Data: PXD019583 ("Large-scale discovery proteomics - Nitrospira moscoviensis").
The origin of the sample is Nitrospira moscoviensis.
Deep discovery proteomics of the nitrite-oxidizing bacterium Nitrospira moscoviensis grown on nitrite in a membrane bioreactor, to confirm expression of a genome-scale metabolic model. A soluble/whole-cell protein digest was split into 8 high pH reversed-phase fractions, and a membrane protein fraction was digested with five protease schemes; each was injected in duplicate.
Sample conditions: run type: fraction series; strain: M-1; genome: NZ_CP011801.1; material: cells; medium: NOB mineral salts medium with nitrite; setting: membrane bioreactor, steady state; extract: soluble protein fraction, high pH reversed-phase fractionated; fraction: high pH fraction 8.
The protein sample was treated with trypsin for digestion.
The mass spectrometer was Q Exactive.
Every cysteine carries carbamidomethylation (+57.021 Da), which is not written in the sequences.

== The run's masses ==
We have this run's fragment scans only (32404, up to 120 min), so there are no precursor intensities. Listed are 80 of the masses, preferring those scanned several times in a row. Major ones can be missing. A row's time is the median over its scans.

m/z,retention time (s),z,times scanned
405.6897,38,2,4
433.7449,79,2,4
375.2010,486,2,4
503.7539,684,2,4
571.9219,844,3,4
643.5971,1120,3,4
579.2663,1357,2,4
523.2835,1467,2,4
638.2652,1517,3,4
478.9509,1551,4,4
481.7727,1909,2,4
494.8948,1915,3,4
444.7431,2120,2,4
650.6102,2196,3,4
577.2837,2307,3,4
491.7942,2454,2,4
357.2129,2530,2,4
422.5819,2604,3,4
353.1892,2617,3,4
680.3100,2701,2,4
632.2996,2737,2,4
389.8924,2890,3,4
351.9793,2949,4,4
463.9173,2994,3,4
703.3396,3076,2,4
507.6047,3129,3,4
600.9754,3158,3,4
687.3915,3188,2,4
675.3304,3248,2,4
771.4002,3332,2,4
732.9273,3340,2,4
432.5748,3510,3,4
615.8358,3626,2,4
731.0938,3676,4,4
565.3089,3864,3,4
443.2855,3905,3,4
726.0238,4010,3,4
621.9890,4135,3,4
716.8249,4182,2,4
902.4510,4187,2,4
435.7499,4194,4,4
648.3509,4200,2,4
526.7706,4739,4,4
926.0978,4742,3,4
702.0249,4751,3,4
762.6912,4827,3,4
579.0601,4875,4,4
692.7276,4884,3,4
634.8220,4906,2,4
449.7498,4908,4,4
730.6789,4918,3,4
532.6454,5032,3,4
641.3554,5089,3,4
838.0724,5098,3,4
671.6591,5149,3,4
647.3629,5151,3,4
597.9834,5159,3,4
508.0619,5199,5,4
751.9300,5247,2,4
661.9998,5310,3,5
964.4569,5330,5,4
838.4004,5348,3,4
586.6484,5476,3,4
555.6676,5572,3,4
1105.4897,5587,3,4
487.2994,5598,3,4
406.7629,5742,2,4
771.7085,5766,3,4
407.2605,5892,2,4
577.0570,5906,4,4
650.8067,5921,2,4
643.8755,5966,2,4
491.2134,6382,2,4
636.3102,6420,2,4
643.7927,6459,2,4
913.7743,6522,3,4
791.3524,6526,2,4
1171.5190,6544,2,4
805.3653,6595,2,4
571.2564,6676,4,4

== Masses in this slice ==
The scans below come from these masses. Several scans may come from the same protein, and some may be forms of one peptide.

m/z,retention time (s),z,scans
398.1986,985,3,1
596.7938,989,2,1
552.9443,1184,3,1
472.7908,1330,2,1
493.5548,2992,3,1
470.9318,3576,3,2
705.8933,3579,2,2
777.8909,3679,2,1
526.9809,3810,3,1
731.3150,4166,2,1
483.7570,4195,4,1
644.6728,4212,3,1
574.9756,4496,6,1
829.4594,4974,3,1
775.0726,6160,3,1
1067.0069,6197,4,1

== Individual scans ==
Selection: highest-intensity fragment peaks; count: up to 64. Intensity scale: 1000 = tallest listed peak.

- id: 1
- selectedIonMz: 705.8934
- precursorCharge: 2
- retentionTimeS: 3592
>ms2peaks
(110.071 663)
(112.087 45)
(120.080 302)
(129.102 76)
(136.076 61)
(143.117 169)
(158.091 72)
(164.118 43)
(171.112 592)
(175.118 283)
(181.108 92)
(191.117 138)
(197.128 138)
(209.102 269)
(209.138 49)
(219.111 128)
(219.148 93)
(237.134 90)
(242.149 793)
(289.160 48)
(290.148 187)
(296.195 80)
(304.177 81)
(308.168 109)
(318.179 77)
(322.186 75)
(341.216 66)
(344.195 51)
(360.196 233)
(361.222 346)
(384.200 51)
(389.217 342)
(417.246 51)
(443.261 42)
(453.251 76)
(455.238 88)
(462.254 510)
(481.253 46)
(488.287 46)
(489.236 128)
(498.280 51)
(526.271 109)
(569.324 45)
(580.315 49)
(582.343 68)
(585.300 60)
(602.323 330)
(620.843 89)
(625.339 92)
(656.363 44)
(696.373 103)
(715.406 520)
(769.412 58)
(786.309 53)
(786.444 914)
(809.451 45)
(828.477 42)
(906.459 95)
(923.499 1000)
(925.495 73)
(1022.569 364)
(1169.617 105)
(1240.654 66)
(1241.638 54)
Peak assignments: 110.07 imm H, 112.09 imm R-NH3, 120.08 imm F, 143.12 a(2), 158.09 y(1)-NH3, 171.11 b(2), 175.12 y(1), 181.11 internal-HA-CO, 191.12 internal-AF-CO, 209.10 internal-HA, 209.14 internal-VH-CO, 219.11 internal-AF, 237.13 internal-VH, 242.15 b(3), 289.16 y(2), 290.15 internal-AAF, 308.17 internal-VHA, 318.18 internal-AFV, 322.19 internal-HAI, 360.20 y(3), 361.22 a(4), 384.20 internal-FVH, 389.22 b(4), 453.25 y(8)-H2O^2, 455.24 internal-AFVH, 462.25 y(8)^2, 488.29 b(5), 489.24 y(4), 585.30 y(5)-NH3, 602.32 y(5), 620.84 y(11)^2, 625.34 b(6), 656.36 y(12)^2, 696.37 b(7), 715.41 y(6), 769.41 y(7)-NH3, 786.44 y(7), 923.50 y(8), 1022.57 y(9)
Top hit: VAAFVHAILEANR
How sure: almost certain, 99%
Protein: Tll0287-like domain-containing protein (NITMOv2_1038, A0A0K2G9E0)

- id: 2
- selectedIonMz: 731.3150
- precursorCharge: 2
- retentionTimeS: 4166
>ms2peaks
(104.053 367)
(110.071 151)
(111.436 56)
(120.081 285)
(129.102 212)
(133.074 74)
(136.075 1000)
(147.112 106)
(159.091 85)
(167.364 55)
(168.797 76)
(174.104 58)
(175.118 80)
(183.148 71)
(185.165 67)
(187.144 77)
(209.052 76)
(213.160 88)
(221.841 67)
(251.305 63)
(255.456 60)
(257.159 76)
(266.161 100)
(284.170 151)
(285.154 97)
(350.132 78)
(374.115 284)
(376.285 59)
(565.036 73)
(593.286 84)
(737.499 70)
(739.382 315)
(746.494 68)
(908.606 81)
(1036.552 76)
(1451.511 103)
Peak assignments: 104.05 imm M, 110.07 imm H, 129.10 y(1)-H2O, 136.08 imm Y, 147.11 y(1), 159.09 imm W, 266.16 y(2)-H2O, 284.17 y(2), 350.13 internal-YAD, 374.12 b(3), 593.29 internal-PTAWH, 739.38 y(6)
Top hit: (-17.03)-QMMYADPTAWHK
How sure: highly likely, 90%
Protein: Uroporphyrinogen decarboxylase (hemE, A0A0K2G989)

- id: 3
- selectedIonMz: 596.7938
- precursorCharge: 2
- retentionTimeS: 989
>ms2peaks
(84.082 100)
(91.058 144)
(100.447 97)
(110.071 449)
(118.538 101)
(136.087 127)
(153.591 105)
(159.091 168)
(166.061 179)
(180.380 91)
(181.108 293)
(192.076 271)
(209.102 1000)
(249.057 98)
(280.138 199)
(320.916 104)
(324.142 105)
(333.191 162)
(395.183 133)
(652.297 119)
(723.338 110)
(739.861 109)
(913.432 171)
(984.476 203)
Peak assignments: 84.08 imm K-NH3, 110.07 imm H, 159.09 imm W, 181.11 a(2), 209.10 b(2), 280.14 b(3), 324.14 internal-HW, 333.19 y(2), 395.18 internal-AHW, 652.30 b(7), 723.34 b(8), 984.48 y(9)
Top hit: AHAGISDAHWK
How sure: almost certain, 99%
Protein: Uncharacterized protein (NITMOv2_1720, A0A0K2GB17)

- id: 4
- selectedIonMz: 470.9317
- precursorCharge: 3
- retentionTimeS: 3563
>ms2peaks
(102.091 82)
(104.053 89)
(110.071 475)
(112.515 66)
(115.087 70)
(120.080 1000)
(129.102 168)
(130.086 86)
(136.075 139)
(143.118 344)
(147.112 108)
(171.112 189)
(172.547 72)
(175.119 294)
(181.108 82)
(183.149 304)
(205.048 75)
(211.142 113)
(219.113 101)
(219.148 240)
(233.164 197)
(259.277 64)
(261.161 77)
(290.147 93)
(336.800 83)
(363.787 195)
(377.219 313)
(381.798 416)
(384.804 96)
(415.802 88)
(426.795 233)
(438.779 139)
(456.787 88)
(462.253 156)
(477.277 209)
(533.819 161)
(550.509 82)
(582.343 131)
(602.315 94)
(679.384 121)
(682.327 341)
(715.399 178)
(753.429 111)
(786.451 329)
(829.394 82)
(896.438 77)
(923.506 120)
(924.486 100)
Same neutral mass as scan 1, in a different charge state and at about the same time. The peaks in common include that scan's b(2), y(1), y(5), y(6), y(7), y(8) and y(8)^2.
Peak assignments: 110.07 imm H, 120.08 imm F, 143.12 a(2), 171.11 b(2), 175.12 y(1), 290.15 internal-AAF, 462.25 y(8)^2, 602.32 y(5), 715.40 y(6), 786.45 y(7), 923.51 y(8)
Top hit: VAAFVHAILEANR
How sure: almost certain, 99%
Protein: Tll0287-like domain-containing protein (NITMOv2_1038, A0A0K2G9E0)

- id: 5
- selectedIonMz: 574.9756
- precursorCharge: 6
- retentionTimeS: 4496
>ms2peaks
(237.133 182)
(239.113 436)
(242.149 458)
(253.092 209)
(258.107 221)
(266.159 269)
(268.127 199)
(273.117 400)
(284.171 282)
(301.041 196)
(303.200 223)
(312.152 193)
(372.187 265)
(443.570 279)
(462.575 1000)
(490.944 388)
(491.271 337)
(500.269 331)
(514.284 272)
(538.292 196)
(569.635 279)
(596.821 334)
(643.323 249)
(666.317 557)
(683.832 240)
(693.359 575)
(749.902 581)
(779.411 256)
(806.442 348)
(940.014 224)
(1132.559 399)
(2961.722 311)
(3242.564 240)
Peak assignments: 237.13 internal-HV, 242.15 internal-VAA, 253.09 internal-DH, 266.16 y(2)-H2O, 284.17 y(2), 312.15 internal-PVD, 443.57 b(13)^3, 462.58 b(14)^3, 500.27 y(9)^2, 514.28 y(4), 643.32 y(5), 693.36 b(14)^2, 749.90 b(15)^2, 806.44 b(16)^2, 940.01 b(19)-H2O^2
Top hit: AAGRPGHIFNLGHGILPSTPVDHVAATIEMVHK via the M+2 peak
How sure: highly likely, 90%
Protein: Uroporphyrinogen decarboxylase (hemE, A0A0K2G989)

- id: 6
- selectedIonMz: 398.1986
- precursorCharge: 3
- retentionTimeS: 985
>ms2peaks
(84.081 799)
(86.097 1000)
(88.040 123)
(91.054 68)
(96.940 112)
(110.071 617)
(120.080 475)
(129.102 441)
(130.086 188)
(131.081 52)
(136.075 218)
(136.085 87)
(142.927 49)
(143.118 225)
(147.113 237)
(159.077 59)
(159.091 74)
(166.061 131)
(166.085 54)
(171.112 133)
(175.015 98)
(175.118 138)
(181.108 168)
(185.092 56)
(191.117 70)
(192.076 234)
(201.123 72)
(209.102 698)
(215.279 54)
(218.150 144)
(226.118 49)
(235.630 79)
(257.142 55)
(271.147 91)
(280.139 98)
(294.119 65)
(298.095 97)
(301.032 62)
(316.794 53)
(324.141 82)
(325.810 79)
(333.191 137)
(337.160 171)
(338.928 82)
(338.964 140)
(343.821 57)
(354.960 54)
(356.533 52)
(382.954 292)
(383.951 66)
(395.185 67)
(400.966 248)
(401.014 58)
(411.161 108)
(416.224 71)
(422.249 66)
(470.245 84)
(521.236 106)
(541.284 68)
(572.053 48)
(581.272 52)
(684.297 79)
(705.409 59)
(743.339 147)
Same neutral mass as scan 3, in a different charge state and at about the same time. Recurring here: scan 3's b(2), b(3) and y(2).
Peak assignments: 84.08 imm K-NH3, 86.10 imm L/I, 88.04 imm D, 110.07 imm H, 129.10 y(1)-H2O, 130.09 y(1)-NH3, 147.11 y(1), 159.09 imm W, 181.11 a(2), 209.10 b(2), 235.63 y(3)^2, 271.15 y(4)^2, 280.14 b(3), 333.19 y(2), 337.16 b(4), 411.16 internal-SDAH, 470.25 y(3), 541.28 y(4), 743.34 y(6)
Top hit: AHAGISDAHWK
How sure: almost certain, 99%
Protein: Uncharacterized protein (NITMOv2_1720, A0A0K2GB17)

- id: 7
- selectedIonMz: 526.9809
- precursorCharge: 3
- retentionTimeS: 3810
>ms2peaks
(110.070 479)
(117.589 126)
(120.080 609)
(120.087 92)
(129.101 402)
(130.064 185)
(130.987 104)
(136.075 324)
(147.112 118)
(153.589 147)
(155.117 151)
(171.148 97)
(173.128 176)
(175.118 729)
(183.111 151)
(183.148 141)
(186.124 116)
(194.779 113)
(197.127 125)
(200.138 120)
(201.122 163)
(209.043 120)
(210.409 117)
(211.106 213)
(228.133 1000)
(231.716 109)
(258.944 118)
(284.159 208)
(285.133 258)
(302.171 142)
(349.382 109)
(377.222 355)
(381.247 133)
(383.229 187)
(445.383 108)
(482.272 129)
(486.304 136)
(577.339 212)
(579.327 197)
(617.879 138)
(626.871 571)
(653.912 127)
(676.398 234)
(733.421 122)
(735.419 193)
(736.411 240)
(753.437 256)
Peak assignments: 173.13 internal-SL-CO, 175.12 y(1), 183.11 internal-SL-H2O, 197.13 internal-VP, 200.14 a(2), 201.12 internal-SL, 211.11 b(2)-NH3, 228.13 b(2), 284.16 internal-SLT-H2O, 302.17 internal-SLT, 377.22 y(6)^2, 482.27 internal-PLRD, 577.34 y(10)^2, 579.33 internal-PPLRD, 617.88 y(11)-H2O^2, 626.87 y(11)^2, 676.40 y(12)^2, 733.42 y(13)^2, 735.42 y(6)-H2O, 736.41 y(6)-NH3, 753.44 y(6)
Top hit: LNVVSLTVPPLRDR
How sure: highly likely, 90%
Protein: Acetoacetate metabolism regulatory protein AtoC (atoC, A0A0K2GID8)

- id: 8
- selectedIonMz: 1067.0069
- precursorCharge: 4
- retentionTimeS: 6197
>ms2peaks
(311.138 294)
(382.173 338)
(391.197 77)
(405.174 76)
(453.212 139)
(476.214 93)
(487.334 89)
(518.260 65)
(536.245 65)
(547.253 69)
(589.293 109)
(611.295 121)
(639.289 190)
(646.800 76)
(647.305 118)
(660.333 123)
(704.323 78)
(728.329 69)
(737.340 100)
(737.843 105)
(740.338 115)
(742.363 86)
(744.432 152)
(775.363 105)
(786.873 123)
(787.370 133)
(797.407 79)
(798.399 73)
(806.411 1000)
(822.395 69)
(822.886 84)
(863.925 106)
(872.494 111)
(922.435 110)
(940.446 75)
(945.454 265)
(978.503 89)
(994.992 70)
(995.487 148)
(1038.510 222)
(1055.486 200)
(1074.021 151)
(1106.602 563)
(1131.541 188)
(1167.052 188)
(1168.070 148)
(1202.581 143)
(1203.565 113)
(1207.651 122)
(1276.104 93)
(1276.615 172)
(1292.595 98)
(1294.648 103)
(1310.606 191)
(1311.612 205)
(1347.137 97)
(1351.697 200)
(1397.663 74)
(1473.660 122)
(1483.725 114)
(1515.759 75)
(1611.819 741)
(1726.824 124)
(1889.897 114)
Peak assignments: 311.14 b(2), 382.17 b(3), 405.17 internal-FAAD, 453.21 b(4), 487.33 y(4), 518.26 internal-PSAYV, 589.29 internal-PSAYVA, 611.30 a(5), 639.29 b(5), 740.34 b(6), 744.43 y(7), 797.41 y(15)-H2O^2, 806.41 y(15)^2, 863.93 y(16)^2, 872.49 y(8), 922.44 b(8)-H2O, 940.45 b(8), 945.45 y(17)^2, 994.99 y(18)^2, 995.49 y(18)^2 iso1, 1038.51 y(19)^2, 1055.49 b(9), 1074.02 y(20)^2, 1106.60 y(10), 1131.54 y(21)^2, 1167.05 y(22)^2, 1202.58 y(23)^2, 1207.65 y(11), 1276.10 y(24)^2, 1276.62 y(24)^2 iso1, 1292.60 b(12)-H2O, 1310.61 b(12), 1311.61 y(25)^2, 1347.14 y(26)^2, 1351.70 y(13), 1473.66 b(13), 1611.82 y(15), 1726.82 y(16), 1889.90 y(17)
Top hit: YFAAWTSLDPSAYVAAFAADASVYDPYGSTPHQGAEALRK
How sure: almost certain, 99%
Protein: Putative Steroid Delta-isomerase (NITMOv2_2424, A0A0K2GE06)

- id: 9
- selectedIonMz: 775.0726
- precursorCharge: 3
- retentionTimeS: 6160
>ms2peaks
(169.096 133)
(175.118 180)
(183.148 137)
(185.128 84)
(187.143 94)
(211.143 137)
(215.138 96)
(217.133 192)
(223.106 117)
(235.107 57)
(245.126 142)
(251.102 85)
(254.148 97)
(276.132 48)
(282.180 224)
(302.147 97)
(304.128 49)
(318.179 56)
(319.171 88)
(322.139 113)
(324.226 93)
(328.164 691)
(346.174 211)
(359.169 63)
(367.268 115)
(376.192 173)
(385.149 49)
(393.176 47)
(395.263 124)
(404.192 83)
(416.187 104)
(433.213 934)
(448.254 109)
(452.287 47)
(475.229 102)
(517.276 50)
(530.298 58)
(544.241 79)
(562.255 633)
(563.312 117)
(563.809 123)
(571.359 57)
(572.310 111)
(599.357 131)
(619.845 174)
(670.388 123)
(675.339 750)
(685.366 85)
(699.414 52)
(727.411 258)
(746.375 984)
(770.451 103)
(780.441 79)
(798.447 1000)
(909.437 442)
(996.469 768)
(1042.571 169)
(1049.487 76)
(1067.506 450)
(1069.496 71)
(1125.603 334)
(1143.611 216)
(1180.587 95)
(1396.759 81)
Peak assignments: 169.10 b(2), 175.12 y(1), 183.15 internal-PL-CO, 185.13 internal-LA, 187.14 internal-TL-CO, 211.14 internal-PL, 215.14 internal-TL, 223.11 internal-SY-CO, 235.11 internal-YA, 245.13 y(2)-NH3, 251.10 internal-SY, 276.13 internal-GFA, 282.18 b(3), 302.15 y(3)-NH3, 304.13 internal-ASY-H2O, 318.18 internal-IGF, 319.17 y(3), 322.14 internal-ASY, 324.23 internal-PLI, 328.16 internal-PFT-H2O, 346.17 internal-PFT, 359.17 y(4)-NH3, 367.27 a(4), 376.19 y(4), 393.18 internal-ASYA, 395.26 b(4), 416.19 y(5)-NH3, 433.21 y(5), 452.29 b(5), 530.30 internal-PFTLA, 544.24 y(6)-H2O, 562.26 y(6), 571.36 a(6), 599.36 b(6), 670.39 b(7), 675.34 y(7), 699.41 a(8), 727.41 b(8), 746.38 y(8), 770.45 a(9), 780.44 b(9)-H2O, 798.45 b(9), 909.44 y(9), 996.47 y(10), 1042.57 b(11), 1049.49 y(11)-H2O, 1067.51 y(11), 1125.60 b(12)-H2O, 1143.61 b(12), 1180.59 y(12), 1396.76 b(15)-H2O
Top hit: APLIGFAGAPFTLASYAIEGGGSR
How sure: almost certain, 99%
Protein: Uroporphyrinogen decarboxylase (hemE, A0A0K2G989)

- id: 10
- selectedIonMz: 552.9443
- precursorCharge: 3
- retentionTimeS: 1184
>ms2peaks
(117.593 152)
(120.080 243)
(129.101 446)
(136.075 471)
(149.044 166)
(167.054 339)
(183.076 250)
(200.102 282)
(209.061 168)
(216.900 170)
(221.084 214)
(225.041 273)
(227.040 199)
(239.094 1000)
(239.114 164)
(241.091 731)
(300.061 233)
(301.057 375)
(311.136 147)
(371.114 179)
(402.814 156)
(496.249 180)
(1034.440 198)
Peak assignments: 120.08 imm F, 129.10 y(1)-H2O, 136.08 imm Y, 183.08 b(2)-NH3, 200.10 b(2), 311.14 b(3)-NH3, 496.25 y(4)-NH3
Top hit: AQQAFYQHGLQHTK
How sure: about even, 60%
Runners-up: something else - about even, 40%
Protein: TPM domain-containing protein (NITMOv2_4638, A0A0K2GJI0), if the peptide is right

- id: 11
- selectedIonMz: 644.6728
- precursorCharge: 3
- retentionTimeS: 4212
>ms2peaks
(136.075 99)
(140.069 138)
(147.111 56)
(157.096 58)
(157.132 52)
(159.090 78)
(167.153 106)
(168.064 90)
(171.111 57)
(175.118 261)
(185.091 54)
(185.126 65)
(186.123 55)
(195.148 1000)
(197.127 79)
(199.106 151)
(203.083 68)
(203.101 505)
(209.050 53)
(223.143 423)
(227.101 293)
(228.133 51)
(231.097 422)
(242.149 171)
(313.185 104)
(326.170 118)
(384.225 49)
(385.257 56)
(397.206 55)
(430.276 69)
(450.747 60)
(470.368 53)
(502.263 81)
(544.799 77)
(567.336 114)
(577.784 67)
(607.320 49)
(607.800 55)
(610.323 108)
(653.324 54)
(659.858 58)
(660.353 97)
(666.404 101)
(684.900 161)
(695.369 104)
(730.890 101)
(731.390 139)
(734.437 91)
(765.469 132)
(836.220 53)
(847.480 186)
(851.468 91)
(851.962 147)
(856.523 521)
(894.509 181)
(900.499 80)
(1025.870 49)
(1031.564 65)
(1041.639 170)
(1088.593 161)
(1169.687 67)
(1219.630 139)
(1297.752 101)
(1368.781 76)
Peak assignments: 175.12 y(1), 203.10 a(2), 231.10 b(2), 242.15 internal-AGL, 313.19 internal-AGLA, 430.28 y(4), 544.80 y(10)^2, 567.34 y(5), 610.32 y(11)^2, 659.86 y(12)^2, 666.40 y(6), 695.37 y(13)^2, 730.89 y(14)^2, 731.39 y(14)^2 iso1, 765.47 y(7), 851.47 y(17)^2, 851.96 y(17)^2 iso1, 894.51 y(8), 1031.56 y(9), 1088.59 y(10), 1219.63 y(11)
Top hit: TEAGLAAVMGHEVVHALAR
How sure: almost certain, 99%
Protein: Putative Peptidase M48, Ste24p (NITMOv2_0851, A0A0K2G8I6)

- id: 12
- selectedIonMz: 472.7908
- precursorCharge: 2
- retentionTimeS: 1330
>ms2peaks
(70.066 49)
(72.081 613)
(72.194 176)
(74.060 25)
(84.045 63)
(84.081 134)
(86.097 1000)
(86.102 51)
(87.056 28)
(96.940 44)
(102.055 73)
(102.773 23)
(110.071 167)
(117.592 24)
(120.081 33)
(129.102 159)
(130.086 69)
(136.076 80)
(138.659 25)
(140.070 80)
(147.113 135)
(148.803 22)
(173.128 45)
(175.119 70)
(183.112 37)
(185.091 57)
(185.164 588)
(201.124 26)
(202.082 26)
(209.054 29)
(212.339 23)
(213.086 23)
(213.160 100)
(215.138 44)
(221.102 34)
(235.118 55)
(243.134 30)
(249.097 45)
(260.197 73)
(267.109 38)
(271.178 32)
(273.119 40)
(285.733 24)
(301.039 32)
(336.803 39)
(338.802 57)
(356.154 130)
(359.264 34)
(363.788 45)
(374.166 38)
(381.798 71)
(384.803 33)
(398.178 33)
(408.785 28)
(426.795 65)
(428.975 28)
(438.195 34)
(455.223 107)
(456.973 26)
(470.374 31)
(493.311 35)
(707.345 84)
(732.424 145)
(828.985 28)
Peak assignments: 72.08 imm V, 74.06 imm T, 84.08 imm K-NH3, 86.10 imm L/I, 87.06 imm N, 129.10 y(1)-H2O, 130.09 y(1)-NH3, 147.11 y(1), 173.13 internal-IS-CO, 183.11 internal-IS-H2O, 185.16 a(2), 201.12 internal-IS, 202.08 internal-SN, 213.16 b(2), 260.20 y(2), 273.12 internal-SNA, 359.26 y(3), 374.17 internal-SNAT, 732.42 y(7)
Top hit: VISNATVIK
How sure: highly likely, 90%
Protein: Uncharacterized protein (NITMOv2_1720, A0A0K2GB17)

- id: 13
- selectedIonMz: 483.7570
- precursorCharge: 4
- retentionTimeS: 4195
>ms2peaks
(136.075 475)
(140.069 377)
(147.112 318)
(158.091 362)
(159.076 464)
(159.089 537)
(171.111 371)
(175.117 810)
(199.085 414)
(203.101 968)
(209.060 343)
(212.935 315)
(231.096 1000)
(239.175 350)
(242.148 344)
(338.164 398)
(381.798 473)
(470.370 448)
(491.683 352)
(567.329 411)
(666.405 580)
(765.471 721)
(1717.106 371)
Same neutral mass as scan 11, at another charge and at about the same time. Recurring here: that scan's b(2), y(1), y(5), y(6) and y(7).
Peak assignments: 158.09 y(1)-NH3, 171.11 internal-GL, 175.12 y(1), 203.10 a(2), 231.10 b(2), 242.15 internal-AGL, 567.33 y(5), 666.41 y(6), 765.47 y(7)
Top hit: TEAGLAAVMGHEVVHALAR
How sure: highly likely, 90%
Protein: Putative Peptidase M48, Ste24p (NITMOv2_0851, A0A0K2G8I6)

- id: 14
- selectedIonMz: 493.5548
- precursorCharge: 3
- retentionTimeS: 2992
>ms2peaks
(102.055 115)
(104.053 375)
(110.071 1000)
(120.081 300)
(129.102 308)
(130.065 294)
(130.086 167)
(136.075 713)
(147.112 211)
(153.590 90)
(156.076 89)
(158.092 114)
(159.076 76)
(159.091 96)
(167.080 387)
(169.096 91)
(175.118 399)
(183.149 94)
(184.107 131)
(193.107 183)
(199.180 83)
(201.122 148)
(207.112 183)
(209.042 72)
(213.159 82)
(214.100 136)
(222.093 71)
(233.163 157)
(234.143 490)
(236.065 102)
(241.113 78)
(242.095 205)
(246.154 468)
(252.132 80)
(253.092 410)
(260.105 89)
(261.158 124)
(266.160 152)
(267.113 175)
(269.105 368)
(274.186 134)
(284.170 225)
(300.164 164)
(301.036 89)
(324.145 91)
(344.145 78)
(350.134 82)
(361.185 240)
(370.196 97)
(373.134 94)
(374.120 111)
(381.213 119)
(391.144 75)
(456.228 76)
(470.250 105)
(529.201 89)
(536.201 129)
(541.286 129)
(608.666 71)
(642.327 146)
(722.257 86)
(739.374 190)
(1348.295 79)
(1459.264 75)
Compared with scan 2, this peptide measures about 17.03 Da heavier. The peaks in common include scan 2's y(1) and y(2). Shifted by that mass: that scan's b(3) to 391.14.
Peak assignments: 104.05 imm M, 110.07 imm H, 129.10 y(1)-H2O, 130.09 y(1)-NH3, 136.08 imm Y, 147.11 y(1), 159.09 imm W, 242.10 b(2)-H2O, 260.11 b(2), 266.16 y(2)-H2O, 284.17 y(2), 350.13 internal-YAD, 370.20 y(6)^2, 373.13 b(3)-H2O, 374.12 b(3)-NH3, 391.14 b(3), 470.25 y(3), 536.20 b(4)-H2O, 541.29 y(4), 642.33 y(5), 722.26 b(6)-H2O
Top hit: QMMYADPTAWHK
How sure: almost certain, 99%
Protein: Uroporphyrinogen decarboxylase (hemE, A0A0K2G989)

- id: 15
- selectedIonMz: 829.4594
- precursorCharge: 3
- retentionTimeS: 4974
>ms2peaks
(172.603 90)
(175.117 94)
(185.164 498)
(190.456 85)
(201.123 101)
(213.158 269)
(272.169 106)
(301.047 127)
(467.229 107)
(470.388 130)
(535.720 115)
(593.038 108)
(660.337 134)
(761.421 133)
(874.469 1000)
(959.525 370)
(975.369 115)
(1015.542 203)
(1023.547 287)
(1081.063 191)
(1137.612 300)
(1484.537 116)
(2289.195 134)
Peak assignments: 175.12 y(1), 185.16 a(2), 213.16 b(2), 272.17 y(2), 761.42 y(13)^2, 874.47 y(15)^2, 959.53 y(17)^2, 1023.55 y(18)^2, 1081.06 y(19)^2, 1137.61 y(20)^2
Top hit: LVLDQGLPEETLLNVNVPNRPR
How sure: highly likely, 90%
Protein: 5'-nucleotidase SurE (surE, A0A0K2GIR4)

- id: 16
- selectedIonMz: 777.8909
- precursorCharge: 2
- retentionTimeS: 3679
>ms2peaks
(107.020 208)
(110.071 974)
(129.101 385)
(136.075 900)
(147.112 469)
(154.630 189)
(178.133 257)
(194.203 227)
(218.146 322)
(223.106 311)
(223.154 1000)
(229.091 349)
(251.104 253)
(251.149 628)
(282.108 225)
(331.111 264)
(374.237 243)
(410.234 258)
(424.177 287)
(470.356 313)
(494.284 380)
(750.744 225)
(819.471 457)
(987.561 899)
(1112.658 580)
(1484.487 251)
Peak assignments: 129.10 y(1)-H2O, 136.08 imm Y, 147.11 y(1), 218.15 y(2), 374.24 y(4), 410.23 y(8)^2, 494.28 y(10)^2, 819.47 y(8), 987.56 y(10)
Top hit: ETSYSPAFQGLVGAK
How sure: highly likely, 90%
Protein: Outer membrane protein beta-barrel domain-containing protein (NITMOv2_0209, A0A0K2G6S3)

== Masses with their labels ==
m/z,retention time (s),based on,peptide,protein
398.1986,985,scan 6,AHAGISDAHWK,Uncharacterized protein (A0A0K2GB17)
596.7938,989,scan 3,AHAGISDAHWK,Uncharacterized protein (A0A0K2GB17)
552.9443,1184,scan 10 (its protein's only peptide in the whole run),AQQAFYQHGLQHTK (uncertain),"TPM domain-containing protein (A0A0K2GJI0), if the peptide is right (rests on one peptide)"
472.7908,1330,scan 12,VISNATVIK,Uncharacterized protein (A0A0K2GB17)
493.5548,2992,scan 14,QMMYADPTAWHK,hemE
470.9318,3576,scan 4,VAAFVHAILEANR,Tll0287-like domain-containing protein (A0A0K2G9E0)
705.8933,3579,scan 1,VAAFVHAILEANR,Tll0287-like domain-containing protein (A0A0K2G9E0)
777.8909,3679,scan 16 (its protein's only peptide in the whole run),ETSYSPAFQGLVGAK,Outer membrane protein beta-barrel domain-containing protein (A0A0K2G6S3) (rests on one peptide)
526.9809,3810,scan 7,LNVVSLTVPPLRDR,atoC
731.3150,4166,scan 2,(-17.03)-QMMYADPTAWHK,hemE
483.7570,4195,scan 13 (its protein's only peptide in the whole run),TEAGLAAVMGHEVVHALAR,"Putative Peptidase M48, Ste24p (A0A0K2G8I6) (rests on one peptide)"
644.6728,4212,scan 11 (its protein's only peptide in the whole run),TEAGLAAVMGHEVVHALAR,"Putative Peptidase M48, Ste24p (A0A0K2G8I6) (rests on one peptide)"
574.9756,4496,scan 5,AAGRPGHIFNLGHGILPSTPVDHVAATIEMVHK via the M+2 peak,hemE
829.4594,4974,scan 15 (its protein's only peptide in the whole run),LVLDQGLPEETLLNVNVPNRPR,surE (rests on one peptide)
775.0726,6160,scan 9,APLIGFAGAPFTLASYAIEGGGSR,hemE
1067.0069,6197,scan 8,YFAAWTSLDPSAYVAAFAADASVYDPYGSTPHQGAEALRK,Putative Steroid Delta-isomerase (A0A0K2GE06)

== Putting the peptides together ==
- Scans 2, 5, 9 and 14: 3 peptides of Uroporphyrinogen decarboxylase (hemE, A0A0K2G989). These scans cover residues 133-156, 163-174 and 305-337 of its 341 residues.
- Scans 3, 6 and 12: 2 peptides of Uncharacterized protein (NITMOv2_1720, A0A0K2GB17). These scans cover residues 8-16 and 34-44 of its 100 residues.